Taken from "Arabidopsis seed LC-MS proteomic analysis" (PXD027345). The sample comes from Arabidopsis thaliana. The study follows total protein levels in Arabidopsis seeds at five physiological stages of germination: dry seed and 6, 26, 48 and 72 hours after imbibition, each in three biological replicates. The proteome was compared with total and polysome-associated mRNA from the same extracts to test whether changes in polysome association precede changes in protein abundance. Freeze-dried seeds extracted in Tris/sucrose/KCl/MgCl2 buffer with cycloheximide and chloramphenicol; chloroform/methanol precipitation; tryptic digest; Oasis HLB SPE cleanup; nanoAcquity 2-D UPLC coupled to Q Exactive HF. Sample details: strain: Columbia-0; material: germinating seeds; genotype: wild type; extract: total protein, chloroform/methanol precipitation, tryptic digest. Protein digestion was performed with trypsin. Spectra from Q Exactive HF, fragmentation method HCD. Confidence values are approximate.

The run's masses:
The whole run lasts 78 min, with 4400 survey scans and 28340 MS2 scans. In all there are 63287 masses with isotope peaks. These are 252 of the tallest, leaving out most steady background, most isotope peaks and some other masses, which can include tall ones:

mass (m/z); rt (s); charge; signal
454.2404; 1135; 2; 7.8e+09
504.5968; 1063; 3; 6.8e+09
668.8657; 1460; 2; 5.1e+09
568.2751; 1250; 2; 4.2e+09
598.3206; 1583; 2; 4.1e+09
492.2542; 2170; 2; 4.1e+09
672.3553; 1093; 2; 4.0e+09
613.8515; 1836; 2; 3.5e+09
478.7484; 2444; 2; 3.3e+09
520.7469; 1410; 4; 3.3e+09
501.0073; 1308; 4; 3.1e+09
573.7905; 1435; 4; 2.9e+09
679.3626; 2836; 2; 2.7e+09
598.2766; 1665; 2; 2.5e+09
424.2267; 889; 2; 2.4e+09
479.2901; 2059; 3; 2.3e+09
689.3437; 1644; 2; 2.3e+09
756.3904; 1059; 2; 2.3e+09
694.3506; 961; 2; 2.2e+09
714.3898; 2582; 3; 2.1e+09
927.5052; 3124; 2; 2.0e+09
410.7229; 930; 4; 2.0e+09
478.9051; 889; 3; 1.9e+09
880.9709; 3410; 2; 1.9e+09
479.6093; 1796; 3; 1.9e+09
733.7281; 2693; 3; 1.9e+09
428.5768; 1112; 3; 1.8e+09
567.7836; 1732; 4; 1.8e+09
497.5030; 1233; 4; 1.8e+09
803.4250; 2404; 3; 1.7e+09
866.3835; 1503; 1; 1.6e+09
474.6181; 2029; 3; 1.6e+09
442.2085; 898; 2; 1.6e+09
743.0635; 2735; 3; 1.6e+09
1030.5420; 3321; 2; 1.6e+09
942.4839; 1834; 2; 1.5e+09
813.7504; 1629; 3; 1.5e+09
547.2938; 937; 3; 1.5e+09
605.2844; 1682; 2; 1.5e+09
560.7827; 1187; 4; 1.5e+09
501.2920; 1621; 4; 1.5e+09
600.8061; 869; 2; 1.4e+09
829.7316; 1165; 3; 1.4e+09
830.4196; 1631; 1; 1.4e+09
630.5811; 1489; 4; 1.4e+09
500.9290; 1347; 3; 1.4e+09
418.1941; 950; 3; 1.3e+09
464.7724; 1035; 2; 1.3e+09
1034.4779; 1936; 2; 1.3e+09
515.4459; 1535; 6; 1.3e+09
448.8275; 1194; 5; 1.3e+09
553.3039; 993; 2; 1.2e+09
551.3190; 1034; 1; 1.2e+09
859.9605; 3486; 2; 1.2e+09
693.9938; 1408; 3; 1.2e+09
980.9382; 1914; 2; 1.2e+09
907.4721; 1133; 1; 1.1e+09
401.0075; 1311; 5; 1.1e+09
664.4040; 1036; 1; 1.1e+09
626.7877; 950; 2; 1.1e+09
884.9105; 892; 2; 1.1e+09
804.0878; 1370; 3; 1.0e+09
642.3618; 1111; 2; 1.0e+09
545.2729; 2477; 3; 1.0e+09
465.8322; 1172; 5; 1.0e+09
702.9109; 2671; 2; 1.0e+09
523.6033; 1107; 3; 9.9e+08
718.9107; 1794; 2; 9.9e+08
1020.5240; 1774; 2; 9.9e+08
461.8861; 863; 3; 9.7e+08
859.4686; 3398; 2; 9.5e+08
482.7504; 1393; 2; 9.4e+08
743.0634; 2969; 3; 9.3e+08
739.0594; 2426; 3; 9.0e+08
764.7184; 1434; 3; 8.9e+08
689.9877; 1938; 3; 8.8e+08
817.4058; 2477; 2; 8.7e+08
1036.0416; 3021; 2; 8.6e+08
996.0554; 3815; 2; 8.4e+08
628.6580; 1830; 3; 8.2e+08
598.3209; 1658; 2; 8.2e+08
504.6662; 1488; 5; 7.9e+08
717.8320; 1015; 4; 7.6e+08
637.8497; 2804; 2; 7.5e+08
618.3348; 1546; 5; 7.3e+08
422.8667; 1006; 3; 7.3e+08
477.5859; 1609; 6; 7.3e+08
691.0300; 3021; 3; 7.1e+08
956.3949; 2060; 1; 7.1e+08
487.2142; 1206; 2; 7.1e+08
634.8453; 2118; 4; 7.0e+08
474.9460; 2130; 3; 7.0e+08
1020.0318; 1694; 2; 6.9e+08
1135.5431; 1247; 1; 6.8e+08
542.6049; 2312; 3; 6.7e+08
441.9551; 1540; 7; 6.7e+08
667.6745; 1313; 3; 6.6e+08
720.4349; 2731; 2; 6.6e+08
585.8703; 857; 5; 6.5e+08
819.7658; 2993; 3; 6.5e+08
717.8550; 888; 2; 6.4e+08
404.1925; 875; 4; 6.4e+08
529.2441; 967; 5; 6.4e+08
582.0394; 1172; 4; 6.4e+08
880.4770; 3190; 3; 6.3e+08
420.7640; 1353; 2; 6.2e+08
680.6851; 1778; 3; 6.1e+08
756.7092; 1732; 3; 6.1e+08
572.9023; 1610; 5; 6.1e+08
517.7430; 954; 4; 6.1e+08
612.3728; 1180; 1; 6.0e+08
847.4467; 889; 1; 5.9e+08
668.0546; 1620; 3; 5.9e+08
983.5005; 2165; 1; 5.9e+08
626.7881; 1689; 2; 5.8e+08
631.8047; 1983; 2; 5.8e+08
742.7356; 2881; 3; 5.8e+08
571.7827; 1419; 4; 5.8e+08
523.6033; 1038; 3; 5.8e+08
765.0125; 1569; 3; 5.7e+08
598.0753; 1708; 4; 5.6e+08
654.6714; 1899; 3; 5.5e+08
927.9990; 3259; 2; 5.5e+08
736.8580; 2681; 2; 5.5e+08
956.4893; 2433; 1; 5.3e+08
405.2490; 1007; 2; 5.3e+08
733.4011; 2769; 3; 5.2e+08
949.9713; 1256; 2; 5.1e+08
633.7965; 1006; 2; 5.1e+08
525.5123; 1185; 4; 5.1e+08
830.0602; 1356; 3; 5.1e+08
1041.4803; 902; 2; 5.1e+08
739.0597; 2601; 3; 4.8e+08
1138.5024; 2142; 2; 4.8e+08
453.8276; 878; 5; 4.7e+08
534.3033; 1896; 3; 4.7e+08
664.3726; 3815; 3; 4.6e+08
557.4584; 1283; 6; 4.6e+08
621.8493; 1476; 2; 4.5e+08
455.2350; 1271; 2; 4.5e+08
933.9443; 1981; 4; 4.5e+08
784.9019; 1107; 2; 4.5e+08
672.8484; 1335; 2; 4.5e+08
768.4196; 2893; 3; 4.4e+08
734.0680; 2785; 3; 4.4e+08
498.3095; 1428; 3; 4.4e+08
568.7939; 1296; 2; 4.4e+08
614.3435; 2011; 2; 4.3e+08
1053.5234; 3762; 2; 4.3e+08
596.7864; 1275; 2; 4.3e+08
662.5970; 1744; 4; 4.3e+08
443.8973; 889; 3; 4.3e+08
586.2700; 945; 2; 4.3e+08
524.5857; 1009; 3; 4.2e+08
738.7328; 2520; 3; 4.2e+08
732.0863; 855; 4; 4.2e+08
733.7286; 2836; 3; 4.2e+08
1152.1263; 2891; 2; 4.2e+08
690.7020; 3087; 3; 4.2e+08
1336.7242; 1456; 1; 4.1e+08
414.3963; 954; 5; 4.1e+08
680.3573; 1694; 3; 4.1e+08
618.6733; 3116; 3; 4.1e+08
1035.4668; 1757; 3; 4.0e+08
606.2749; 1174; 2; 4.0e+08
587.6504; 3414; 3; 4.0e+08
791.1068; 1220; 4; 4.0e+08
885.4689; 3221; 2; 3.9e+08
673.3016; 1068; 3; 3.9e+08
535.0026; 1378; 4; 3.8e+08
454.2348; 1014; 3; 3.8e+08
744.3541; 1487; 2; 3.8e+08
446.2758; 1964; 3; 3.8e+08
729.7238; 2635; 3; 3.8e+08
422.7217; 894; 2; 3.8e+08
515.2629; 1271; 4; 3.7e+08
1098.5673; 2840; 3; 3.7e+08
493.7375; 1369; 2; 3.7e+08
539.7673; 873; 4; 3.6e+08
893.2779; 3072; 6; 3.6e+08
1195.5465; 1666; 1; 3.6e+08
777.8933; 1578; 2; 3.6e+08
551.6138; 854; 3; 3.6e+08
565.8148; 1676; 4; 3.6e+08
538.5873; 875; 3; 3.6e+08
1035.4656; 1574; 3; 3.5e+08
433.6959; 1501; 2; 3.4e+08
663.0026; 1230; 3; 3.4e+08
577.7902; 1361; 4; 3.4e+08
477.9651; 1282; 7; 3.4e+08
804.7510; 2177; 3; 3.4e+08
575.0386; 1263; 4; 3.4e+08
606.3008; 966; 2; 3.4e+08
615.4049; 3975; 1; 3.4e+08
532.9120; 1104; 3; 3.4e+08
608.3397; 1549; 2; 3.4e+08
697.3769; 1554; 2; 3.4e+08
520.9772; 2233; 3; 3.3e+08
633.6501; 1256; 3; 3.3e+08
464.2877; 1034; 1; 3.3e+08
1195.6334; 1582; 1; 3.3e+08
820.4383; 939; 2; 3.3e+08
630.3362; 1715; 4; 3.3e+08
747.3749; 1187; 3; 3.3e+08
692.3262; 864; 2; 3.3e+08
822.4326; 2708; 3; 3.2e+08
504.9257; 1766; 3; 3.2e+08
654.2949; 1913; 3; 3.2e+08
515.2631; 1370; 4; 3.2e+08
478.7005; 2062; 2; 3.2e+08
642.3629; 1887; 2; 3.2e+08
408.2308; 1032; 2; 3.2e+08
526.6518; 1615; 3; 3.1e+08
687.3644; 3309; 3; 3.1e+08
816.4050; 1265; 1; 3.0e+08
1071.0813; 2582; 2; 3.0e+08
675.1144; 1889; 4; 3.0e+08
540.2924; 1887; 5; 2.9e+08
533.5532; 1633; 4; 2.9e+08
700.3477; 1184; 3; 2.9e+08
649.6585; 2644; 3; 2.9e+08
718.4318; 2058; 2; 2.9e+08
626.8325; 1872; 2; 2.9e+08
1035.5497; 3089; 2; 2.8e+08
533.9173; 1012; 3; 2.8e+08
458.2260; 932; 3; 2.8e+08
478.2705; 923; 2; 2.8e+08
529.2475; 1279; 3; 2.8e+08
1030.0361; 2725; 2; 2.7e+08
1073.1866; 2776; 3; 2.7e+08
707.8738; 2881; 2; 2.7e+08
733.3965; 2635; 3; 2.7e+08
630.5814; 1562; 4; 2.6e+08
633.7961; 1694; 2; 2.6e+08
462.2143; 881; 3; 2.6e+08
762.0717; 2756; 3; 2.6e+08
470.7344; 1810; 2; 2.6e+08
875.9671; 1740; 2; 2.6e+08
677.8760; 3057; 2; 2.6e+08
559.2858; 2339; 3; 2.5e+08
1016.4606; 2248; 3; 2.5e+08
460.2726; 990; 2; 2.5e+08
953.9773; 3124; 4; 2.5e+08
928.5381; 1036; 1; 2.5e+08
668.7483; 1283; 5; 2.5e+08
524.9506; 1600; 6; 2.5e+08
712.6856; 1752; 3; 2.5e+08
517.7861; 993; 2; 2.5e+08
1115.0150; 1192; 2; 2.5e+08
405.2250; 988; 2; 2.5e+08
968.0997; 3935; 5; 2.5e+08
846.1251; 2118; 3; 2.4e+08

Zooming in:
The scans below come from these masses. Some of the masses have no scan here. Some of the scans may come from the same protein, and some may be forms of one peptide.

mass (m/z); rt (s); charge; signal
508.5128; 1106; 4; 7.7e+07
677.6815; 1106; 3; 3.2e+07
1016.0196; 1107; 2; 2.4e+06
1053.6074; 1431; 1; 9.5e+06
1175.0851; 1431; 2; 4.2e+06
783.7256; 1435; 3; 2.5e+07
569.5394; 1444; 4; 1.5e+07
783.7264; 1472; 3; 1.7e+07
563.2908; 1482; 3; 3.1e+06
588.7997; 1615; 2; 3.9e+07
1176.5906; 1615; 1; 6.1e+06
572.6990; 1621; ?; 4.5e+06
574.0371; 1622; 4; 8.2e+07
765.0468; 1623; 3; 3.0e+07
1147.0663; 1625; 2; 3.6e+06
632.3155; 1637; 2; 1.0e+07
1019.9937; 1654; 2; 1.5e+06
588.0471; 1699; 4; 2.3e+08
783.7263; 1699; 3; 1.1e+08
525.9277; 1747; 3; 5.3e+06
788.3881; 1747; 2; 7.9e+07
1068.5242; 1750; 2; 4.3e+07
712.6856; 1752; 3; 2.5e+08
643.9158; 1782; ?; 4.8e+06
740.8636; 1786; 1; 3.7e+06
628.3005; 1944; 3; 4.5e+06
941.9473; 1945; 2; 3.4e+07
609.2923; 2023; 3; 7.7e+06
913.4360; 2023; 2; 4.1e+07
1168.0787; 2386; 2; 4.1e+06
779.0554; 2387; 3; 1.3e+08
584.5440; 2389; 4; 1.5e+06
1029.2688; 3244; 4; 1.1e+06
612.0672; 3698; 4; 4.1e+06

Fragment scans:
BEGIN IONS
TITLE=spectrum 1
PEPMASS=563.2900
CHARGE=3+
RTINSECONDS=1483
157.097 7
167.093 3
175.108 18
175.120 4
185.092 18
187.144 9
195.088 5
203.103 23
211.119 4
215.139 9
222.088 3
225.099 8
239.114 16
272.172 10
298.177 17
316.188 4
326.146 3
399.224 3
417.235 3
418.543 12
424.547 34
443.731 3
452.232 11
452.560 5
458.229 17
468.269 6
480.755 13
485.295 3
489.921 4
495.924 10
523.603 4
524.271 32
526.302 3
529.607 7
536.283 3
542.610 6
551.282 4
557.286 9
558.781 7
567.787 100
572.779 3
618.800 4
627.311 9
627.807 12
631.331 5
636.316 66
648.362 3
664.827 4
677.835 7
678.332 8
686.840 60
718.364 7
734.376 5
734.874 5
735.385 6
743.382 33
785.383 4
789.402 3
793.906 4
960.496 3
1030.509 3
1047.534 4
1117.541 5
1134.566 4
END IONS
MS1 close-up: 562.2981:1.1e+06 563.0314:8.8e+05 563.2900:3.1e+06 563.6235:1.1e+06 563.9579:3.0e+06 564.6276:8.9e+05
Matches:
1) TTLTHSSGPASYGRPR | 99%
Source protein: 12S seed storage protein CRA1 (CRA1, P15455)
Peak identities:
y11++ 567.787
y12++ 636.316
y13++ 686.840
y14++ 743.382
y10++ 524.271
b2+ 203.103
b2-H2O+ 185.092
a2+ 175.108
b3-H2O+ 298.177
y13+++ 458.229
int. TH 239.114
y9++ 480.755
y12-NH3++ 627.807
y14+++ 495.924
y2+ 272.172
precursor-H2O+++ 557.286
y12-H2O++ 627.311
int. TL-CO 187.144
int. TL 215.139
int. HS 225.099
y13-NH3++ 678.332
y13-H2O++ 677.835
y15+++ 529.607
y6-NH3+ 718.364
y11-H2O++ 558.781
y6+ 735.385
y4-NH3+ 468.269
y5-NH3+ 631.331
y14-NH3++ 734.874
y14-H2O++ 734.376
y11-NH3+ 1117.541
y11+ 1134.566
y15++ 793.906
b8+ 785.383
y1+ 175.120
y10+ 1047.534
int. TH-CO 211.119
b3+ 316.188
y4+ 485.295
b4+ 417.235
y10-NH3+ 1030.509
y5+ 648.362
y8-NH3++ 443.731
y7-NH3+ 789.402
int. THS 326.146
b4-H2O+ 399.224
b5-H2O+ 536.283
y9+ 960.496

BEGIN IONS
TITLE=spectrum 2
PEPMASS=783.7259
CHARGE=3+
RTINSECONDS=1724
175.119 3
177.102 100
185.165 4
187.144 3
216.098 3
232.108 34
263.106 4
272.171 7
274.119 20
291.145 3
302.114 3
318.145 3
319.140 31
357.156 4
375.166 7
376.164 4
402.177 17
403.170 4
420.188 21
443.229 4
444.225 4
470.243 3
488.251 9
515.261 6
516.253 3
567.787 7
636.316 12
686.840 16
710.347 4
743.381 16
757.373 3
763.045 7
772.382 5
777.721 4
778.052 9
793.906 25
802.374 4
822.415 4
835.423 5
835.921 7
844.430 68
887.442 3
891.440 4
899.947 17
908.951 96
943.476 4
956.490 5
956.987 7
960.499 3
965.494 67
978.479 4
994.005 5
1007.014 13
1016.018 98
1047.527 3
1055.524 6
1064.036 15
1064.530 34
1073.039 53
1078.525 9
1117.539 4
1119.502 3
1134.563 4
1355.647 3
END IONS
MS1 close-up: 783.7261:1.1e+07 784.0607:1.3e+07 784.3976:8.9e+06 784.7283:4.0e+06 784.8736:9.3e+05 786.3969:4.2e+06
Compared with scan 1, the neutral mass is about 661.31 Da heavier. Shared peaks include scan 1's y9+, y10+, y11+, y11++, y12++, y13++, y14++ and y15++.
Matches:
1) [Carbamidomethyl]-FNTLETTLTHSSGPASYGRPR | 80%
2) something unlisted | 20%
Source protein: 12S seed storage protein CRA1 (CRA1, P15455), if the peptide is right
Peak identities:
a1+ 177.102
y19++ 1016.018
y17++ 908.951
y16++ 844.430
y18++ 965.494
y20++ 1073.039
y20-NH3++ 1064.530
b2+ 319.140
y15++ 793.906
b3+ 420.188
b3-H2O+ 402.177
y17-H2O++ 899.947
y13++ 686.840
y14++ 743.381
y20-H2O++ 1064.036
y19-H2O++ 1007.014
y12++ 636.316
precursor-NH3+++ 778.052
y18-NH3++ 956.987
y11++ 567.787
y2+ 272.171
y16-NH3++ 835.921
b4-H2O+ 515.261
y16-H2O++ 835.423
y18-H2O++ 956.490
y11-NH3+ 1117.539
y11+ 1134.563
y9-NH3+ 943.476
precursor-H2O+++ 777.721
y1+ 175.119
y10+ 1047.527
int. NT 216.098
b2-NH3+ 302.114
y13-NH3+ 1355.647
y9+ 960.499
a2+ 291.145

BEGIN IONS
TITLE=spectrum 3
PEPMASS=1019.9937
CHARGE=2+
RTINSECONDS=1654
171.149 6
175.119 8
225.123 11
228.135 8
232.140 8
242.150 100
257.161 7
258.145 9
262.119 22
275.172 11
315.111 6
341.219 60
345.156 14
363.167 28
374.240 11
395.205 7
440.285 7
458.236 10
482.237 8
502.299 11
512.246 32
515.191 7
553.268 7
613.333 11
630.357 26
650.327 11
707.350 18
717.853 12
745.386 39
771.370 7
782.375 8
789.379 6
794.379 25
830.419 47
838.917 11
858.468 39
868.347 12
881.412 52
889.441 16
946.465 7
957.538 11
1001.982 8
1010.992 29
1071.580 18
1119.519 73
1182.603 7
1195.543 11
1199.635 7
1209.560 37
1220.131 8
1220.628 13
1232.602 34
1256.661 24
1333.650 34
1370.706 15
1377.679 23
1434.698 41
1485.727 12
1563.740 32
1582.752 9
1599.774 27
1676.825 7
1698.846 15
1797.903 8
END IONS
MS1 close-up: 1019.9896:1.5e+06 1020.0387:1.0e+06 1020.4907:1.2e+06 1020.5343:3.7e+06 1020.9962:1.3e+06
Matches:
1) FNTLETTLTHSSGPASYGR | 99%
Source protein: 12S seed storage protein CRA1 (CRA1, P15455)
Peak identities:
y11+ 1119.519
y9+ 881.412
y14+ 1434.698
y13+ 1333.650
y12+ 1232.602
y15+ 1563.740
precursor-H2O++ 1010.992
b3+ 363.167
y8+ 794.379
b2+ 262.119
y7+ 707.350
y17++ 889.441
b3-H2O+ 345.156
y14++ 717.853
y6+ 650.327
y16++ 838.917
b4-H2O+ 458.236
y2+ 232.140
y4+ 482.237
y1+ 175.119
y15++ 782.375
y18++ 946.465
y16+ 1676.825
y3+ 395.205
y5+ 553.268
b7-H2O+ 789.379

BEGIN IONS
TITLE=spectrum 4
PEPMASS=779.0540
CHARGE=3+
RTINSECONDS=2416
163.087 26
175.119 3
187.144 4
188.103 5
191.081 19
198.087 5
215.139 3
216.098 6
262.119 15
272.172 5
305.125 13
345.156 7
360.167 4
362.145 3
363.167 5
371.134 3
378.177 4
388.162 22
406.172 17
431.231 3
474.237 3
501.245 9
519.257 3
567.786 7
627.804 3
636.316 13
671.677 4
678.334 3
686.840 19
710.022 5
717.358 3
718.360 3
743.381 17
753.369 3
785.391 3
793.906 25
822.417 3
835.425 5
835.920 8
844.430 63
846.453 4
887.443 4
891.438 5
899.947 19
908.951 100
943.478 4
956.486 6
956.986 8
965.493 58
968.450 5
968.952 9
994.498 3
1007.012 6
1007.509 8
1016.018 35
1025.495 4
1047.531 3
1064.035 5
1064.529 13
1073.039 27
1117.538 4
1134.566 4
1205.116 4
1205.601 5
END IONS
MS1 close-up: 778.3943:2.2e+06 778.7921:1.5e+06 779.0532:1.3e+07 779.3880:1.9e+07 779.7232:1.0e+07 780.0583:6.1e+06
Against scan 1, the neutral mass is about 647.29 Da heavier. The peaks in common include scan 1's y2+, y10+, y11+, y11++, y12++, y13++, y14++ and y15++. Moved by the same mass: that scan's b4+ to 1064.529 (b9+ here).
Matches:
1) [Carbamyl]-FNTLETTLTHSSGPASYGRPR | 90%
Source protein: 12S seed storage protein CRA1 (CRA1, P15455)
Peak identities:
y17++ 908.951
y16++ 844.430
y18++ 965.493
y19++ 1016.018
y20++ 1073.039
a1+ 163.087
y15++ 793.906
b3-H2O+ 388.162
b1+ 191.081
y13++ 686.840
y17-H2O++ 899.947
b3+ 406.172
y14++ 743.381
b2+ 305.125
b9+ 1064.529
y12++ 636.316
b4-H2O+ 501.245
y18-NH3++ 956.986
y16-NH3++ 835.920
y19-NH3++ 1007.509
y11++ 567.786
y19-H2O++ 1007.012
int. NT 216.098
y18-H2O++ 956.486
y20-H2O++ 1064.035
y2+ 272.172
y16-H2O++ 835.425
int. NT-H2O 198.087
int. NT-CO 188.103
a3+ 378.177
y11+ 1134.566
y11-NH3+ 1117.538
int. TL-CO 187.144
y9-NH3+ 943.478
y15-NH3++ 785.391
y6-NH3+ 718.360
y12-NH3++ 627.804
b4+ 519.257
int. TL 215.139
y1+ 175.119
y10+ 1047.531

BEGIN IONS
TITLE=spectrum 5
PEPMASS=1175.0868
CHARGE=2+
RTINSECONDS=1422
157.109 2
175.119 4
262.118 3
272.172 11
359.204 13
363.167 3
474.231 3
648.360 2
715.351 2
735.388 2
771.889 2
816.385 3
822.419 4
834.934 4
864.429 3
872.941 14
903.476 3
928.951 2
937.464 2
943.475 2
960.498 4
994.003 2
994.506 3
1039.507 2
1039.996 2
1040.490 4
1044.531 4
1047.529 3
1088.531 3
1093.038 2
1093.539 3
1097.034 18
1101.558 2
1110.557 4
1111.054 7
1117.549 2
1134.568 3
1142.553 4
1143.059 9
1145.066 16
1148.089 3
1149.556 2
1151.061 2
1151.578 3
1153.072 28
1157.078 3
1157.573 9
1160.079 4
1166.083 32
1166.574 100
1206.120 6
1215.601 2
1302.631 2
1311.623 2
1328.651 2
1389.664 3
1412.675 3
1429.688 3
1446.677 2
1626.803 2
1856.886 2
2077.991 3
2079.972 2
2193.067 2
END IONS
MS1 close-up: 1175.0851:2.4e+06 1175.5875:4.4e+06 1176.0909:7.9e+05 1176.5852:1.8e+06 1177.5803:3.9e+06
Compared with scan 4, this peptide measures about 14.02 Da heavier. Shared peaks include that scan's y1+, y2+, y10+ and y11+.
Matches:
1) FNTLETTLTH[Carbamidomethyl]SSGPASYGRPR | 90%
Source protein: 12S seed storage protein CRA1 (CRA1, P15455)
Peak identities:
precursor-NH3++ 1166.574
precursor-H2O++ 1166.083
y16++ 872.941
y2+ 272.172
y1+ 175.119
y19++ 1044.531
y15++ 822.419
y9+ 960.498
y11+ 1134.568
b19+ 2077.991
y16-NH3++ 864.429
b3+ 363.167
y20-NH3++ M+1 1093.539
y13+ 1429.688
y18++ M+1 994.506
y13-NH3+ 1412.675
y10+ 1047.529
y8+ 903.476
b12+ 1389.664
b2+ 262.118
y14++ 771.889
b13+ 1446.677
b19++ 1039.507
b10+ 1215.601
y9-NH3+ 943.475
y12+ 1328.651
y11-NH3+ 1117.549
y17++ 937.464
y18++ 994.003
b11+ 1302.631
y1-H2O+ 157.109
y13++ 715.351
y15-NH3+ 1626.803
y20-NH3++ 1093.038
y12-NH3+ 1311.623
y6+ 735.388
y17-NH3+ 1856.886
y5+ 648.360
y20++ 1101.558
y17-NH3++ 928.951

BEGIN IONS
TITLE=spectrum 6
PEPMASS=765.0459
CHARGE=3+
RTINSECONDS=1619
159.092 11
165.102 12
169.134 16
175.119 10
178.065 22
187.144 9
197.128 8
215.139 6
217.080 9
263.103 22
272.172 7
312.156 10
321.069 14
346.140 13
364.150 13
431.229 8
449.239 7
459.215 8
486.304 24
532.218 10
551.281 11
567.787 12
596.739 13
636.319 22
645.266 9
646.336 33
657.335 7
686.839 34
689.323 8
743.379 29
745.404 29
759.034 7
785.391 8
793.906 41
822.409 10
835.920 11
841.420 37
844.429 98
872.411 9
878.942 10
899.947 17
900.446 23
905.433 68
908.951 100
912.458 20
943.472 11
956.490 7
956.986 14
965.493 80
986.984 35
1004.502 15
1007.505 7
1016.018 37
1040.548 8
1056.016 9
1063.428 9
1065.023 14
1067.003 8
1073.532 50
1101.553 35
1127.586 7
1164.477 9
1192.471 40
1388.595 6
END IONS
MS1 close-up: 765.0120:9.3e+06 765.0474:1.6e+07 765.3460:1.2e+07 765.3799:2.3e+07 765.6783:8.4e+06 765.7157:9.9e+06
Compared with scan 5, this peptide measures about 56.04 Da lighter. Shared peaks include that scan's y1+ and y2+. Moved by the same mass, divided by the ion's charge: that scan's y20++ to 1073.532.
Matches:
1) FN[Deamidated]TLETTLTHSSGPASYGRPR | 99%
Source protein: 12S seed storage protein CRA1 (CRA1, P15455)
Peak identities:
y17++ 908.951
y16++ 844.429
y18++ 965.493
y20++ 1073.532
y15++ 793.906
y19++ 1016.018
y13++ 686.839
y14++ 743.379
y17-NH3++ 900.446
y12++ 636.319
b2+ 263.103
y17-H2O++ 899.947
b9-H2O+ 1004.502
y20-NH3++ 1065.023
y18-NH3++ 956.986
b3+ 364.150
b3-H2O+ 346.140
y11++ 567.787
y16-NH3++ 835.920
y9-NH3+ 943.472
y1+ 175.119
int. TL-CO 187.144
int. N[Deamidated]T 217.080
int. TL-H2O 197.128
y15-NH3++ 785.391
y18-H2O++ 956.490
y19-NH3++ 1007.505
y2+ 272.172
int. TL 215.139

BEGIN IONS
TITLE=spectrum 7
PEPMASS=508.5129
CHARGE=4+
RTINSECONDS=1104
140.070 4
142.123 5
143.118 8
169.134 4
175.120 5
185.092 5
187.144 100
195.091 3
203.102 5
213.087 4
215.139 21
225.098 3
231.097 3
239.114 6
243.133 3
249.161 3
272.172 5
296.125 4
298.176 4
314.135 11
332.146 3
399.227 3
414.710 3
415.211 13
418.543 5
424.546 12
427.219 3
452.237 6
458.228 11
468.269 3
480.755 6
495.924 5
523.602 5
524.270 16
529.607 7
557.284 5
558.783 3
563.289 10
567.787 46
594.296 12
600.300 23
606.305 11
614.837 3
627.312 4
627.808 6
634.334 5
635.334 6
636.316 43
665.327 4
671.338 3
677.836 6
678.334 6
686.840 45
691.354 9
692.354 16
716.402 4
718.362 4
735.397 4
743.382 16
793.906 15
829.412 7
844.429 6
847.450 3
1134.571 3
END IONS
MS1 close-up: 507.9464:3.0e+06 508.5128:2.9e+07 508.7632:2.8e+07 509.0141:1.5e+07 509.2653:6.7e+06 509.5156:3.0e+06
Against scan 5, the neutral mass is about 318.14 Da lighter. The peaks in common include that scan's y1+, y2+, y6+ and y11+.
Matches:
1) TLETTLTHSSGPASYGRPR | 99%
Source protein: 12S seed storage protein CRA1 (CRA1, P15455)
Peak identities:
a2+ 187.144
y11++ 567.787
y13++ 686.840
y12++ 636.316
b2+ 215.139
y14++ 743.382
y10++ 524.270
y15++ 793.906
y12+++ 424.546
int. ETT-H2O 314.135
y17+++ 606.305
y13+++ 458.228
y16+++ 563.289
y15+++ 529.607
y9++ 480.755
y16++ 844.429
y12-NH3++ 627.808
int. TH 239.114
y13-H2O++ M+1 678.334
y13-H2O++ 677.836
int. TT 203.102
int. TT-H2O 185.092
y14+++ 495.924
y1+ 175.120
y2+ 272.172
y12-H2O++ 627.312
y6-NH3+ 718.362
int. ET-H2O 213.087
y6+ 735.397
b4-H2O+ 427.219
int. LE 243.133
int. ETT 332.146
y4-NH3+ 468.269
int. HS 225.098
y11-H2O++ 558.783
y11+ 1134.571
int. ET 231.097

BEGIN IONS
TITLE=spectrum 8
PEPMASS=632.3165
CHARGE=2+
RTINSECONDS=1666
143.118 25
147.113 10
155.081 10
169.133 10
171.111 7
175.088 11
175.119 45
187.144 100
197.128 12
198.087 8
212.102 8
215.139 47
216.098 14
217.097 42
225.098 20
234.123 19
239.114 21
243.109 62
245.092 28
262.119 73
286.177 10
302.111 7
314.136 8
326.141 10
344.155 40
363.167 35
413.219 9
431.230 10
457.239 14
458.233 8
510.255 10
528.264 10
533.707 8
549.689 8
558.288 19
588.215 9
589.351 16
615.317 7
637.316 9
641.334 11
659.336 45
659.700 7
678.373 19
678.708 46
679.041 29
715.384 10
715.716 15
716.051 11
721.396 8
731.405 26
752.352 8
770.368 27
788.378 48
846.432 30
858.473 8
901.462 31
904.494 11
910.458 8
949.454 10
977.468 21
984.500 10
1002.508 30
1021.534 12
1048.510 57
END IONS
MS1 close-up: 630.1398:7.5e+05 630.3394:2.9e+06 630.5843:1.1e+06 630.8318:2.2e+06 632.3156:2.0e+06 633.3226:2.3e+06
Relative to scan 3, this peptide measures about 775.35 Da lighter. Recurring here: scan 3's b2+ and b3+. Shifted by that mass: that scan's y11+ to 344.155 (y3+ here), y12+ to 457.239 (y4+ here), y13+ to 558.288 (y5+ here), y14+ to 659.336 (y6+ here), y15+ to 788.378 (y7+ here).
Matches:
1) FNTLETTLTHS | 99%
Source protein: 12S seed storage protein CRA1 (CRA1, P15455)
Peak identities:
b2+ 262.119
y2+ 243.109
y7+ 788.378
y6+ 659.336
y3+ 344.155
b3+ 363.167
y8+ 901.462
y9+ 1002.508
b2-NH3+ 245.092
y7-H2O+ 770.368
y2-H2O+ 225.098
a2+ 234.123
y5+ 558.288
y4+ 457.239
y3-H2O+ 326.141
y9-H2O+ 984.500

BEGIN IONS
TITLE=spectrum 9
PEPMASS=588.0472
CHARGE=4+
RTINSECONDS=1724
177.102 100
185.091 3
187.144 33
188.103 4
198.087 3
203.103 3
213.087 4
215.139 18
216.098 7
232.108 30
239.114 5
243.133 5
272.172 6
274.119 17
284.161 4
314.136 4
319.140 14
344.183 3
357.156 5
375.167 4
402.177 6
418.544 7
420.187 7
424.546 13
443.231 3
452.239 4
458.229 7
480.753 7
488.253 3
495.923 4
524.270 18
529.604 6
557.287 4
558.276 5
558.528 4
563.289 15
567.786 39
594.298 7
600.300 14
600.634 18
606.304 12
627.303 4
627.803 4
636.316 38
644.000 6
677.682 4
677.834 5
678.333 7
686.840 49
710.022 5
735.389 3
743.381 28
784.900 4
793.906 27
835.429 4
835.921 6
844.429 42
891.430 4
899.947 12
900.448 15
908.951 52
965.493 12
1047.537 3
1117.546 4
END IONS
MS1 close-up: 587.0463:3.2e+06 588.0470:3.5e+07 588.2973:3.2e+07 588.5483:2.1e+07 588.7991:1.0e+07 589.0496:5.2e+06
Same neutral mass as scan 5, at another charge, but 5 min later. A modification may sit on another residue here, which would move the fragments between the two sites. Recurring here: scan 5's y2+, y6+ and y10+.
Matches:
1) [Carbamidomethyl]-FNTLETTLTHSSGPASYGRPR | 65%
2) something unlisted | 35%
Source protein: 12S seed storage protein CRA1 (CRA1, P15455), if the peptide is right
Peak identities:
a1+ 177.102
y17++ 908.951
y13++ 686.840
y16++ 844.429
y11++ 567.786
y12++ 636.316
int. TL-CO 187.144
y14++ 743.381
y15++ 793.906
y10++ 524.270
int. TL 215.139
y17-H2O++ M+1 900.448
y16+++ 563.289
b2+ 319.140
y12+++ 424.546
y17-H2O++ 899.947
y17+++ 606.304
y18++ 965.493
int. NT 216.098
y13-NH3++ 678.333
y13+++ 458.229
y9++ 480.753
b3+ 420.187
y18+++ 644.000
y15+++ 529.604
y2+ 272.172
y16-NH3++ 835.921
b3-H2O+ 402.177
int. LE 243.133
y13-H2O++ 677.834
int. TH 239.114
y8++ 452.239
y14+++ 495.923
y12-NH3++ 627.803
int. NT-CO 188.103
y11-NH3+ 1117.546
y19+++ 677.682
y15-H2O++ 784.900
y16-H2O++ 835.429
int. TLE 344.183
int. TT-H2O 185.091
y6+ 735.389
int. NT-H2O 198.087
y10+ 1047.537
int. TT 203.103

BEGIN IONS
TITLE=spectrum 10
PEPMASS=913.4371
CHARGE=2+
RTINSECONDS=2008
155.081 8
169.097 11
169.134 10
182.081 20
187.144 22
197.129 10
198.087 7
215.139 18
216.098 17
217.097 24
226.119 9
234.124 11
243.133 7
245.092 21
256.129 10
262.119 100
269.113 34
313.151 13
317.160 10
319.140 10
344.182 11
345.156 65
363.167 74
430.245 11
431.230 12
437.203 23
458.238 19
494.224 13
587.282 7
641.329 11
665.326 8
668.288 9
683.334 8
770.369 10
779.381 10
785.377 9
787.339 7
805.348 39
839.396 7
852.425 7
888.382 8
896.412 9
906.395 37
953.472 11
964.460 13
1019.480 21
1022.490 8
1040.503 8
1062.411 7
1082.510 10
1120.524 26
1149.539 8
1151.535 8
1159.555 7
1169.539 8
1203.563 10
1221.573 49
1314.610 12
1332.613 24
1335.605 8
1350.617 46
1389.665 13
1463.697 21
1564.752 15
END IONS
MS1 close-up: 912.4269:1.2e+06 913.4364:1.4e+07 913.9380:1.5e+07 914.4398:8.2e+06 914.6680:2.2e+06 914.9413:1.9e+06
Compared with scan 3, the neutral mass is about 213.11 Da lighter. Recurring here: that scan's b2+ and b3+. Moved by the same mass: scan 3's y6+ to 437.203 (y4+ here), y7+ to 494.224 (y5+ here), y9+ to 668.288 (y7+ here), y11+ to 906.395 (y9+ here), y12+ to 1019.480 (y10+ here).
Matches:
1) FNTLETTLTHSSGPASY | 99%
Source protein: 12S seed storage protein CRA1 (CRA1, P15455)
Peak identities:
b2+ 262.119
b3+ 363.167
b3-H2O+ 345.156
y12+ 1221.573
y13+ 1350.617
y8+ 805.348
y9+ 906.395
y2+ 269.113
y11+ 1120.524
y13-H2O+ 1332.613
y4+ 437.203
int. TL-CO 187.144
b2-NH3+ 245.092
y10+ 1019.480
y14+ 1463.697
y1+ 182.081
b4-H2O+ 458.238
int. TL 215.139
int. NT 216.098
y15+ 1564.752
b13+ 1389.665
y5+ 494.224
int. SGPA 313.151
int. PA 169.097
a2+ 234.124
int. TLE 344.182
b15++ 779.381
y12-H2O+ 1203.563
b15-H2O++ 770.369
int. PAS 256.129
int. TL-H2O 197.129
int. GPA 226.119
y7+ 668.288
int. GP 155.081
y9-H2O+ 888.382
y8-H2O+ 787.339
int. NT-H2O 198.087
b5-H2O+ 587.282
int. LE 243.133

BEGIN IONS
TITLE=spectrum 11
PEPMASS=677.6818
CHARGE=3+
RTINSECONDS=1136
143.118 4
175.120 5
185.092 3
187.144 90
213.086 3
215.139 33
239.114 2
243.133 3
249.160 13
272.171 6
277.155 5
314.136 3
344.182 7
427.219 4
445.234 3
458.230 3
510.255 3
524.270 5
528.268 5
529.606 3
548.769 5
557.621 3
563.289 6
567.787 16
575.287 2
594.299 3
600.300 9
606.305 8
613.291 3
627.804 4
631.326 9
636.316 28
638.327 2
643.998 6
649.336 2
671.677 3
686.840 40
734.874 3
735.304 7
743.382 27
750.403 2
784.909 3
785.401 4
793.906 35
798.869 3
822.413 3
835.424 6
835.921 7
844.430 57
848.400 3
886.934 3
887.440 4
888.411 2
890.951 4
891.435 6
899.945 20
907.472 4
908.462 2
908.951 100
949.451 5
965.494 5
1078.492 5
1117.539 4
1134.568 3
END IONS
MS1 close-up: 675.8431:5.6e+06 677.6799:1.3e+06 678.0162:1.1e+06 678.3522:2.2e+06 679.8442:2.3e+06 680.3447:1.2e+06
The same neutral mass as scan 7, in a different charge state. The peaks in common include scan 7's y11++, y12++, y13++, y14++, y15++, y16++, y16+++ and y17+++.
Matches:
1) TLETTLTHSSGPASYGRPR | 99%
Source protein: 12S seed storage protein CRA1 (CRA1, P15455)
Peak identities:
y17++ 908.951
a2+ 187.144
y16++ 844.430
y13++ 686.840
y15++ 793.906
b2+ 215.139
y12++ 636.316
y14++ 743.382
y17-H2O++ 899.945
y11++ 567.787
y5-NH3+ 631.326
y17+++ 606.305
y16-NH3++ 835.921
b3+ 344.182
y16+++ 563.289
y16-H2O++ 835.424
y18+++ 643.998
y2+ 272.171
y10++ 524.270
y1+ 175.120
b5-H2O+ 528.268
y18++ 965.494
b4-H2O+ 427.219
y11-NH3+ 1117.539
y12-NH3++ 627.804
y11+ 1134.568
int. LE 243.133
precursor-H2O+++ 671.677
y14-NH3++ 734.874
b4+ 445.234
int. TH 239.114

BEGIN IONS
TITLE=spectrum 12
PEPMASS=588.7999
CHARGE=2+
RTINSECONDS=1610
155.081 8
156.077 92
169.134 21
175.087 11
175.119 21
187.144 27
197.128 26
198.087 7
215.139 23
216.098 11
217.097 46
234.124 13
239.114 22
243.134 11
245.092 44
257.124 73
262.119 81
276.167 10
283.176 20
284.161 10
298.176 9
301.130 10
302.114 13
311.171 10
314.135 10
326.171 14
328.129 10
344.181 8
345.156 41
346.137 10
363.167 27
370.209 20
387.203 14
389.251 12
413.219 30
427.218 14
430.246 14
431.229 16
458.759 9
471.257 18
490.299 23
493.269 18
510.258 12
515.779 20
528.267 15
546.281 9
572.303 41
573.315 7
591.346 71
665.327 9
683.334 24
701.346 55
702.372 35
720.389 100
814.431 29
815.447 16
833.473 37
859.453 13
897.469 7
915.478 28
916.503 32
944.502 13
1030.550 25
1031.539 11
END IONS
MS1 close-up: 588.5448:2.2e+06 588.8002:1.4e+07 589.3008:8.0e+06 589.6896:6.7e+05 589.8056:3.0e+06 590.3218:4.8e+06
Against scan 8, this peptide measures about 87.03 Da lighter. Recurring here: that scan's b2+ and b3+. Moved by the same mass: that scan's y2+ to 156.077 (y1+ here), y3+ to 257.124 (y2+ here), y4+ to 370.209 (y3+ here), y5+ to 471.257 (y4+ here), y6+ to 572.303 (y5+ here).
Matches:
1) FNTLETTLTH | 99%
Source protein: 12S seed storage protein CRA1 (CRA1, P15455)
Peak identities:
y1+ 156.077
b2+ 262.119
y2+ 257.124
y6+ 701.346
b2-NH3+ 245.092
y5+ 572.303
b3-H2O+ 345.156
y7+ 814.431
y8+ 915.478
b3+ 363.167
int. TL-CO 187.144
int. TL-H2O 197.128
y6-H2O+ 683.334
int. TL 215.139
y2-H2O+ 239.114
y3+ 370.209
y4+ 471.257
int. TLE-H2O 326.171
a2+ 234.124
int. LE 243.134
int. NT 216.098
b3-NH3+ 346.137
int. TLE 344.181
int. NT-H2O 198.087
y8-H2O+ 897.469

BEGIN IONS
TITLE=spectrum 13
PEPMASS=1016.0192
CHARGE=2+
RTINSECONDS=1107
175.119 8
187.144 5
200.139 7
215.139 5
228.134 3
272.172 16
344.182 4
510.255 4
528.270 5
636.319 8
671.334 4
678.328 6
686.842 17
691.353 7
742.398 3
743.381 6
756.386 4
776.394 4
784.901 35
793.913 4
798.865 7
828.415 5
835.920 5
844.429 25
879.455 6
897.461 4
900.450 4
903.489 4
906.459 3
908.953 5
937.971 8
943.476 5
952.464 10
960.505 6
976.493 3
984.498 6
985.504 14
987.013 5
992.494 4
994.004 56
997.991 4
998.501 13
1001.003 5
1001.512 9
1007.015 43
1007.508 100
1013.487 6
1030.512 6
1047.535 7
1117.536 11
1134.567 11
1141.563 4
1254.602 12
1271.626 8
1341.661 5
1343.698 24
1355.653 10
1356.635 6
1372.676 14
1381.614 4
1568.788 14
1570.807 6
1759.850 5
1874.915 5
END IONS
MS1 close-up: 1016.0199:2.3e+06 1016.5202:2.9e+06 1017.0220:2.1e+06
The same neutral mass as scan 11, at another charge and at about the same time. The peaks in common include scan 11's y2+, y11+, y12++, y13++, y14++, y15++, y16++ and y17++.
Matches:
1) TLETTLTHSSGPASYGRPR | 99%
Source protein: 12S seed storage protein CRA1 (CRA1, P15455)
Peak identities:
precursor-NH3++ 1007.508
precursor-H2O++ 1007.015
y15-H2O++ 784.901
y16++ 844.429
y13++ 686.842
y2+ 272.172
y13+ 1372.676
y15-H2O+ 1568.788
y12-NH3+ 1254.602
y11+ 1134.567
y11-NH3+ 1117.536
y13-NH3+ 1355.653
y12++ 636.319
y12+ 1271.626
y1+ 175.119
y10+ 1047.535
b9+ 984.498
y9+ 960.505
y10-NH3+ 1030.512
y13-NH3++ 678.328
y14++ 743.381
b8-H2O+ 879.455
b5-H2O+ 528.270
b17+ 1759.850
y17++ 908.953
b2+ 215.139
a2+ 187.144
y9-NH3+ 943.476
y16-NH3++ 835.920
b8+ 897.461
y8+ 903.489
y15++ 793.913
b3+ 344.182
b7-H2O+ 742.398

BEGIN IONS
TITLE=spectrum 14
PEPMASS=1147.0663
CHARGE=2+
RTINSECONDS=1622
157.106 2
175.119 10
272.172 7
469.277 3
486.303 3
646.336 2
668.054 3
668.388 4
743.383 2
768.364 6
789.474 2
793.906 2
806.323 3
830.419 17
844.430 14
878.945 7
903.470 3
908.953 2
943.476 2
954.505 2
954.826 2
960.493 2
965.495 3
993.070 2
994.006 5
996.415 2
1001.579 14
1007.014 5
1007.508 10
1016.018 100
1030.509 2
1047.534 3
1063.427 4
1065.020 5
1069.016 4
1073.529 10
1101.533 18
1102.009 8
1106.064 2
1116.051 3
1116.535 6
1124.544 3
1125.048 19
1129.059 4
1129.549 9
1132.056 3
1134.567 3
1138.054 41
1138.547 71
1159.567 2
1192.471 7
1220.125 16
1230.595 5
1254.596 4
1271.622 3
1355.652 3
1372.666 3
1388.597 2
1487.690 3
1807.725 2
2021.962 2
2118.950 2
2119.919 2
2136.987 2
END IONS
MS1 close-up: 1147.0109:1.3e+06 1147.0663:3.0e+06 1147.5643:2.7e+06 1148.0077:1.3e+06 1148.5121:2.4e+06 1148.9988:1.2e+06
The same neutral mass as scan 6, in a different charge state and at about the same time. The peaks in common include that scan's y2+, y14++, y15++, y16++, y17++, y18++, y19++ and y20++.
Matches:
1) FN[Deamidated]TLETTLTHSSGPASYGRPR | 99%
Source protein: 12S seed storage protein CRA1 (CRA1, P15455)
Peak identities:
y19++ 1016.018
precursor-NH3++ 1138.547
precursor-H2O++ 1138.054
y16++ 844.430
y1+ 175.119
y19-NH3++ 1007.508
y20++ 1073.529
y2+ 272.172
y20-NH3++ 1065.020
y19-H2O++ 1007.014
y12-NH3+ 1254.596
y12+ 1271.622
y11+ 1134.567
y13+ 1372.666
y13-NH3+ 1355.652
b14+ 1487.690
y18++ 965.495
y8+ 903.470
y10+ 1047.534
y10-NH3+ 1030.509
y9+ 960.493
y14++ 743.383
y9-NH3+ 943.476
y15++ 793.906
b19+ 2021.962
b10+ 1159.567
y17++ 908.953

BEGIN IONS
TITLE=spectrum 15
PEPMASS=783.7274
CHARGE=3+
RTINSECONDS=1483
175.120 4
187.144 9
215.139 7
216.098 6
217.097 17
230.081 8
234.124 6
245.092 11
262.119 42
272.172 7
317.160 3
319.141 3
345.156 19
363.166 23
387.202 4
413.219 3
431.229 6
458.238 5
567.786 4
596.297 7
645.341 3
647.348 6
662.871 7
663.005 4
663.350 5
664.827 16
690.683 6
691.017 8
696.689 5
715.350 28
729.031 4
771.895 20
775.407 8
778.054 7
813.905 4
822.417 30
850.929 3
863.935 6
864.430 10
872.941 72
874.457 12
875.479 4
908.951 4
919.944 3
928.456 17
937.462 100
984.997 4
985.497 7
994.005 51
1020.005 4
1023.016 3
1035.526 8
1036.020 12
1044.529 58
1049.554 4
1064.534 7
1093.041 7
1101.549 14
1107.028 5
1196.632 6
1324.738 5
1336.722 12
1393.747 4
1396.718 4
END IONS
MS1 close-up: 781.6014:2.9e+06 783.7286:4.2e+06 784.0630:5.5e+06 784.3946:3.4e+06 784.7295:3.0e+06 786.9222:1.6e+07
Same neutral mass as scan 5, at another charge. Shared peaks include that scan's y13++, y14++, y15++, y16++, y17++, y18++, y19++ and y20++.
Matches:
1) FNTLETTLTH[Carbamidomethyl]SSGPASYGRPR | 65%
2) something unlisted | 35%
Source protein: 12S seed storage protein CRA1 (CRA1, P15455), if the peptide is right
Peak identities:
y17++ 937.462
y16++ 872.941
y19++ 1044.529
y18++ 994.005
b2+ 262.119
y15++ 822.417
y13++ 715.350
b3+ 363.166
y14++ 771.895
b3-H2O+ 345.156
y17-H2O++ 928.456
y12++ 664.827
y20++ 1101.549
y19-NH3++ 1036.020
b2-NH3+ 245.092
y16-NH3++ 864.430
int. TL-CO 187.144
y19-H2O++ 1035.526
y18-NH3++ 985.497
int. TL 215.139
y2+ 272.172
precursor-NH3+++ 778.054
y20-NH3++ 1093.041
y16-H2O++ 863.935
int. NT 216.098
a2+ 234.124
b4-H2O+ 458.238
y19+++ 696.689
y18-H2O++ 984.997
y18+++ 663.005
y11++ 567.786
y15-NH3++ 813.905
y1+ 175.120

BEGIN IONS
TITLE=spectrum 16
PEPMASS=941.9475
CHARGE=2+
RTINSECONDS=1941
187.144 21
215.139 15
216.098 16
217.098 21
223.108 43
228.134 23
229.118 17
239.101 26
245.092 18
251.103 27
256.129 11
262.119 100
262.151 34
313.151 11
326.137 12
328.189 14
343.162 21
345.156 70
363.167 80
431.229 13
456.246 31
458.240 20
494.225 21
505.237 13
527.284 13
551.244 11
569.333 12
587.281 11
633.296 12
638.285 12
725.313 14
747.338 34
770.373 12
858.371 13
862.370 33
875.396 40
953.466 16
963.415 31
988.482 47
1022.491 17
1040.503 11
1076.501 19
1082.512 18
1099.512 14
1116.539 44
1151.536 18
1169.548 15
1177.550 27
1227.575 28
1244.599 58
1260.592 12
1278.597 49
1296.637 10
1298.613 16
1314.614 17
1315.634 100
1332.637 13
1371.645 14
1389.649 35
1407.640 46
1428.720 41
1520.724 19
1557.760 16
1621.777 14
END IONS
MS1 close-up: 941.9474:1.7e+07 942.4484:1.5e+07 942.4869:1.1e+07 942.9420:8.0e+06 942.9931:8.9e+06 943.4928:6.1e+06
Relative to scan 10, this peptide measures about 57.02 Da heavier. The peaks in common include scan 10's b2+, b3+ and b13+. Moved by the same mass: that scan's y1+ to 239.101 (y2+ here), y2+ to 326.137 (y3+ here), y4+ to 494.225 (y5+ here), y5+ to 551.244 (y6+ here), y7+ to 725.313 (y8+ here).
Matches:
1) FNTLETTLTHSSGPASYG | 99%
Source protein: 12S seed storage protein CRA1 (CRA1, P15455)
Peak identities:
b2+ 262.119
b12-NH3+ 1315.634
b3+ 363.167
b3-H2O+ 345.156
y13+ 1278.597
y14+ 1407.640
int. SY-CO 223.108
b13+ 1389.649
y9+ 862.370
y10+ 963.415
y12+ 1177.550
int. SY 251.103
y2+ 239.101
y5+ 494.225
int. TL-CO 187.144
b4-H2O+ 458.240
y15+ 1520.724
y11+ 1076.501
b2-NH3+ 245.092
b15+ 1557.760
int. NT 216.098
int. TL 215.139
y16+ 1621.777
y8+ 725.313
b13-H2O+ 1371.645
b12+ 1332.637
y7+ 638.285
b15-H2O++ 770.373
y13-H2O+ 1260.592
y3+ 326.137
y6+ 551.244
b5-H2O+ 587.281
int. PAS 256.129
int. SGPA 313.151

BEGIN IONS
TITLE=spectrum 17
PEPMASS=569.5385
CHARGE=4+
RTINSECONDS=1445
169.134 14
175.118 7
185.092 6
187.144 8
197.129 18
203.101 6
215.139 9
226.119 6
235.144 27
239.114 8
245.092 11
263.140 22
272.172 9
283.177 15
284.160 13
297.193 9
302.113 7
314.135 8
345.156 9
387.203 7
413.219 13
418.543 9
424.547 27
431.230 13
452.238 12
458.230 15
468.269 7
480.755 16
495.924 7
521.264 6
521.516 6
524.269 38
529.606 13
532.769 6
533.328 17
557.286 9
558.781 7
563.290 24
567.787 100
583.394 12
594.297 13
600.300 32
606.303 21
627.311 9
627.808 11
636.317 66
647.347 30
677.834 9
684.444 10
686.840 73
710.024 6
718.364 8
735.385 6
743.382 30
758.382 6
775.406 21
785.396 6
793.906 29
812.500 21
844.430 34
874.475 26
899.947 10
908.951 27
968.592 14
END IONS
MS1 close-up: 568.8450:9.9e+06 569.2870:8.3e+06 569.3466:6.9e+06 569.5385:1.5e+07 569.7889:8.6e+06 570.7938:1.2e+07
Compared with scan 5, this peptide measures about 74.03 Da lighter. The peaks in common include that scan's y1+, y2+ and y6+.
Matches:
1) FN[Ammonia-loss]TLETTLTHSSGPASYGRPR | 70%
2) something unlisted | 30%
Source protein: 12S seed storage protein CRA1 (CRA1, P15455), if the peptide is right
Peak identities:
y11++ 567.787
y13++ 686.840
y12++ 636.317
y10++ 524.269
y16++ 844.430
y14++ 743.382
y15++ 793.906
y17++ 908.951
y12+++ 424.547
y16+++ 563.290
y17+++ 606.303
int. TL-H2O 197.129
y9++ 480.755
y13+++ 458.230
y15+++ 529.606
y12-NH3++ 627.808
b2+ 245.092
y17-H2O++ 899.947
int. TL 215.139
y13-H2O++ 677.834
y2+ 272.172
y12-H2O++ 627.311
int. TL-CO 187.144
int. TH 239.114
y6-NH3+ 718.364
y14+++ 495.924
y11-H2O++ 558.781
y1+ 175.118
y4-NH3+ 468.269
y20++++ 532.769
y6+ 735.385
int. TT 203.101
y20+++ 710.024
int. TT-H2O 185.092
int. GPA 226.119
y15-NH3++ 785.396

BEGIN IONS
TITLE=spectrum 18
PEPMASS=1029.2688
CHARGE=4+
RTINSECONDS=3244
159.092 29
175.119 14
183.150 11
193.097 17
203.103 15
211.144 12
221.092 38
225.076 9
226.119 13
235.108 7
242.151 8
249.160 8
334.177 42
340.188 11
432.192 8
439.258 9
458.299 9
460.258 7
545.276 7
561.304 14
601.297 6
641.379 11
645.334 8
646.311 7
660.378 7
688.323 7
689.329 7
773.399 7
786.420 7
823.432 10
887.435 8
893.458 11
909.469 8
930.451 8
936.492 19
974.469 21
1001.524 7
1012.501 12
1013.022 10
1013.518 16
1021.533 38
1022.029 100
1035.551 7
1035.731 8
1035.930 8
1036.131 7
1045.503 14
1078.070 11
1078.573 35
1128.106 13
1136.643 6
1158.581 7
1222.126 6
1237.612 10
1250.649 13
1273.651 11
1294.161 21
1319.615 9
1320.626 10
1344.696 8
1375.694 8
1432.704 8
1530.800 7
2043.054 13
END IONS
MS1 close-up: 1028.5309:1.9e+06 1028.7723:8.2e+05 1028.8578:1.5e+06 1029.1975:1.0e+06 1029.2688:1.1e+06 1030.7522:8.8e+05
Matches: no reliable match

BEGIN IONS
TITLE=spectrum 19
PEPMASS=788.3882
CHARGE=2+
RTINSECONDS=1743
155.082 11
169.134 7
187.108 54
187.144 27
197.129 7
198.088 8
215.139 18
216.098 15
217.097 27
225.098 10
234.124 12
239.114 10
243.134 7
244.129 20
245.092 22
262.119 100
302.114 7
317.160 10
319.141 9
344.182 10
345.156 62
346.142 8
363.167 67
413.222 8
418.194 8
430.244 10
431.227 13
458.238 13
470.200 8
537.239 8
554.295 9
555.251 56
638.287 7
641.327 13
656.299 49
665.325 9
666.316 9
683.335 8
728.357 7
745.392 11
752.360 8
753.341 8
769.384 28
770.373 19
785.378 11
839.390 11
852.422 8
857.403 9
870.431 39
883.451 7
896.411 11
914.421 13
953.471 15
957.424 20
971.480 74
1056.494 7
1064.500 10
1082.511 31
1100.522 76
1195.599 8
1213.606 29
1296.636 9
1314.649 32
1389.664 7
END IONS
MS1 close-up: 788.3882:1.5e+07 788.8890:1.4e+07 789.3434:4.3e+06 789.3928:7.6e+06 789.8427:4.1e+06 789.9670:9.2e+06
Against scan 10, this peptide measures about 250.10 Da lighter. Recurring here: scan 10's b2+, b3+ and b13+. Moved by the same mass: that scan's y4+ to 187.108 (y2+ here), y5+ to 244.129 (y3+ here), y7+ to 418.194 (y5+ here), y8+ to 555.251 (y6+ here), y9+ to 656.299 (y7+ here).
Matches:
1) FNTLETTLTHSSGPA | 99%
Source protein: 12S seed storage protein CRA1 (CRA1, P15455)
Peak identities:
b2+ 262.119
y11+ 1100.522
y10+ 971.480
b3+ 363.167
b3-H2O+ 345.156
y6+ 555.251
y2+ 187.108
y7+ 656.299
y9+ 870.431
y13+ 1314.649
y11-H2O+ 1082.511
y12+ 1213.606
y8+ 769.384
int. TL-CO 187.144
b2-NH3+ 245.092
y3+ 244.129
int. TL 215.139
int. NT 216.098
y10-H2O+ 953.471
b4-H2O+ 458.238
a2+ 234.124
int. GP 155.082
int. TLE 344.182
int. HS 225.098
int. TH 239.114
y13-H2O+ 1296.636
int. NT-H2O 198.088
y5+ 418.194
y6-H2O+ 537.239
y9-H2O+ 852.422
b3-NH3+ 346.142
y12-H2O+ 1195.599
y7-H2O+ 638.287
b13+ 1389.664
int. TL-H2O 197.129
int. LE 243.134

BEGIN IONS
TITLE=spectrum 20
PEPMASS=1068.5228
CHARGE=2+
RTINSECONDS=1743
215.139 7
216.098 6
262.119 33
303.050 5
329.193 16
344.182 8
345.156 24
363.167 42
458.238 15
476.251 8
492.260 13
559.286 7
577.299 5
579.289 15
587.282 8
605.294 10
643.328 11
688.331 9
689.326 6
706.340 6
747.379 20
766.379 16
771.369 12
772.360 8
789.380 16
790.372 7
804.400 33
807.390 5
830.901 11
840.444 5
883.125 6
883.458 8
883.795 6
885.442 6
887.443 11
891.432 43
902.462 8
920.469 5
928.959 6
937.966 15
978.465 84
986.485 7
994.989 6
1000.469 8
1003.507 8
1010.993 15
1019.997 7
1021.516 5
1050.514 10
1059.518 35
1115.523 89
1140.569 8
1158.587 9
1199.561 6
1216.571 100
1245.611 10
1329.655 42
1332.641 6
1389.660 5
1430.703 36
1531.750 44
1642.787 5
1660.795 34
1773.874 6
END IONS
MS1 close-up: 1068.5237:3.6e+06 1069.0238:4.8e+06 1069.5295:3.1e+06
Against scan 3, this peptide measures about 97.06 Da heavier. The peaks in common include that scan's b2+ and b3+. Shifted by that mass: that scan's y2+ to 329.193 (y3+ here), y3+ to 492.260 (y4+ here), y4+ to 579.289 (y5+ here), y6+ to 747.379 (y7+ here), y7+ to 804.400 (y8+ here).
Matches:
1) FNTLETTLTHSSGPASYGRP | 99%
Source protein: 12S seed storage protein CRA1 (CRA1, P15455)
Peak identities:
y12+ 1216.571
y11+ 1115.523
y10+ 978.465
y15+ 1531.750
y9+ 891.432
y13+ 1329.655
b3+ 363.167
y14+ 1430.703
precursor-H2O++ 1059.518
y16+ 1660.795
b2+ 262.119
y8+ 804.400
b3-H2O+ 345.156
y7+ 747.379
y15++ 766.379
b7-H2O+ 789.380
y3+ 329.193
y18++ 937.966
b4-H2O+ 458.238
b19++ 1010.993
y5+ 579.289
y4+ 492.260
y17++ 887.443
y16++ 830.901
b5+ 605.294
b11+ 1245.611
b10+ 1158.587
b6-H2O+ 688.331
b5-H2O+ 587.282
b10-H2O+ 1140.569
b4+ 476.251
int. TLE 344.182
b9-H2O+ 1003.507
b8-H2O+ 902.462
int. TL 215.139
y17+ 1773.874
int. NT 216.098
y19++ 994.989
b12+ 1332.641
b6+ 706.340
y18-H2O++ 928.959
b7+ 807.390
b9+ 1021.516
b8+ 920.469
b13+ 1389.660
y16-H2O+ 1642.787
a5+ 577.299

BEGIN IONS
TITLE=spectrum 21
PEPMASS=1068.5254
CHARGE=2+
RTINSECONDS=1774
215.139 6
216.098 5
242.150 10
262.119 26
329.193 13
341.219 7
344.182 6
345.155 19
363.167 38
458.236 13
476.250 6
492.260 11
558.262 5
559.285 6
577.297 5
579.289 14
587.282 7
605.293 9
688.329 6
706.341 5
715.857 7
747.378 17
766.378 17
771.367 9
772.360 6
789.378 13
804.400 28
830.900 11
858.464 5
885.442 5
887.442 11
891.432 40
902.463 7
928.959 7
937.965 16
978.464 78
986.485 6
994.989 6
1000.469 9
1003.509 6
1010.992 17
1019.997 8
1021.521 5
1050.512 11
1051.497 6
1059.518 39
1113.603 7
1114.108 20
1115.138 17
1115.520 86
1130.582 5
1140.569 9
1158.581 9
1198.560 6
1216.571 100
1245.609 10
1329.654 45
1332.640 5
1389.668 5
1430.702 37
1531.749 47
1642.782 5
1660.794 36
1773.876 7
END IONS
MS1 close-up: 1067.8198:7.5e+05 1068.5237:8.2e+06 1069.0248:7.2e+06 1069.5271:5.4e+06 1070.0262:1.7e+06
The same precursor as scan 20. The peaks in common include scan 20's y15+, y15++, y16+, y16++, y17+, y17++, y18++ and y19++.
Matches:
1) FNTLETTLTHSSGPASYGRP | 99%
Source protein: 12S seed storage protein CRA1 (CRA1, P15455)
Peak identities:
y12+ 1216.571
y11+ 1115.520
y10+ 978.464
y15+ 1531.749
y13+ 1329.654
y9+ 891.432
precursor-H2O++ 1059.518
b3+ 363.167
y14+ 1430.702
y16+ 1660.794
y8+ 804.400
b2+ 262.119
b3-H2O+ 345.155
y7+ 747.378
b19++ 1010.992
y15++ 766.378
y18++ 937.965
y5+ 579.289
y3+ 329.193
b7-H2O+ 789.378
b4-H2O+ 458.236
y17++ 887.442
y4+ 492.260
y16++ 830.900
b11+ 1245.609
b5+ 605.293
b10-H2O+ 1140.569
b10+ 1158.581
y17+ 1773.876
b8-H2O+ 902.463
b5-H2O+ 587.282
y14++ 715.857
y18-H2O++ 928.959
y12-H2O+ 1198.560
int. TLE 344.182
b6-H2O+ 688.329
b4+ 476.250
b9-H2O+ 1003.509
y19++ 994.989
int. TL 215.139
b9+ 1021.521
b12+ 1332.640
y16-H2O+ 1642.782
b6+ 706.341
a5+ 577.297
y11++ 558.262
int. NT 216.098
b13+ 1389.668
a10+ 1130.582

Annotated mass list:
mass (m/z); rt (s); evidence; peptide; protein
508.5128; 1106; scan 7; TLETTLTHSSGPASYGRPR; CRA1
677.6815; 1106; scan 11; TLETTLTHSSGPASYGRPR; CRA1
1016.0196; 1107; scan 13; TLETTLTHSSGPASYGRPR; CRA1
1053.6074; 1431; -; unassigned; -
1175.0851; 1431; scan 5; FNTLETTLTH[Carbamidomethyl]SSGPASYGRPR; CRA1
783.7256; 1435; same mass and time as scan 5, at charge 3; FNTLETTLTH[Carbamidomethyl]SSGPASYGRPR; CRA1
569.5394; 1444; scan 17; FN[Ammonia-loss]TLETTLTHSSGPASYGRPR (uncertain); CRA1, if the peptide is right
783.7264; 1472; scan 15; FNTLETTLTH[Carbamidomethyl]SSGPASYGRPR (uncertain); CRA1, if the peptide is right
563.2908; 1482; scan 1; TTLTHSSGPASYGRPR; CRA1
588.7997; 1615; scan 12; FNTLETTLTH; CRA1
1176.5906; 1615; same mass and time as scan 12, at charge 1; FNTLETTLTH; CRA1
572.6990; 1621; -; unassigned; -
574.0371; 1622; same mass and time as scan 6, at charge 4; FN[Deamidated]TLETTLTHSSGPASYGRPR; CRA1
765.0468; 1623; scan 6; FN[Deamidated]TLETTLTHSSGPASYGRPR; CRA1
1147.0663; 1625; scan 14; FN[Deamidated]TLETTLTHSSGPASYGRPR; CRA1
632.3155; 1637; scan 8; FNTLETTLTHS; CRA1
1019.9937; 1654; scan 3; FNTLETTLTHSSGPASYGR; CRA1
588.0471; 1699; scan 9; [Carbamidomethyl]-FNTLETTLTHSSGPASYGRPR (uncertain); CRA1, if the peptide is right
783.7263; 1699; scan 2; [Carbamidomethyl]-FNTLETTLTHSSGPASYGRPR (uncertain); CRA1, if the peptide is right
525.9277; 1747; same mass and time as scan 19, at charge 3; FNTLETTLTHSSGPA; CRA1
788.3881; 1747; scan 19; FNTLETTLTHSSGPA; CRA1
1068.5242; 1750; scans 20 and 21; FNTLETTLTHSSGPASYGRP; CRA1
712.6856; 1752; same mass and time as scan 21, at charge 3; FNTLETTLTHSSGPASYGRP; CRA1
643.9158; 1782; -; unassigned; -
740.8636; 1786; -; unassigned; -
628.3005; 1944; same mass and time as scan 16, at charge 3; FNTLETTLTHSSGPASYG; CRA1
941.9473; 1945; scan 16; FNTLETTLTHSSGPASYG; CRA1
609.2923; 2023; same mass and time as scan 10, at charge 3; FNTLETTLTHSSGPASY; CRA1
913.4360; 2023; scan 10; FNTLETTLTHSSGPASY; CRA1
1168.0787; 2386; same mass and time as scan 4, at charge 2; [Carbamyl]-FNTLETTLTHSSGPASYGRPR; CRA1
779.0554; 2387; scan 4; [Carbamyl]-FNTLETTLTHSSGPASYGRPR; CRA1
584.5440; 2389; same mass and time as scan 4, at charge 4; [Carbamyl]-FNTLETTLTHSSGPASYGRPR; CRA1
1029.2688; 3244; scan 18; unassigned; -
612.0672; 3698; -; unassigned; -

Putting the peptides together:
- Scans 1, 3, 4, 5, 6, 7, 8, 10, 11, 12, 13, 14, 16, 19, 20 and 21: 10 peptides of 12S seed storage protein CRA1 (CRA1, P15455). These scans cover residues 448-468 of its 472 residues. Scans 2, 9, 15 and 17 may belong here too.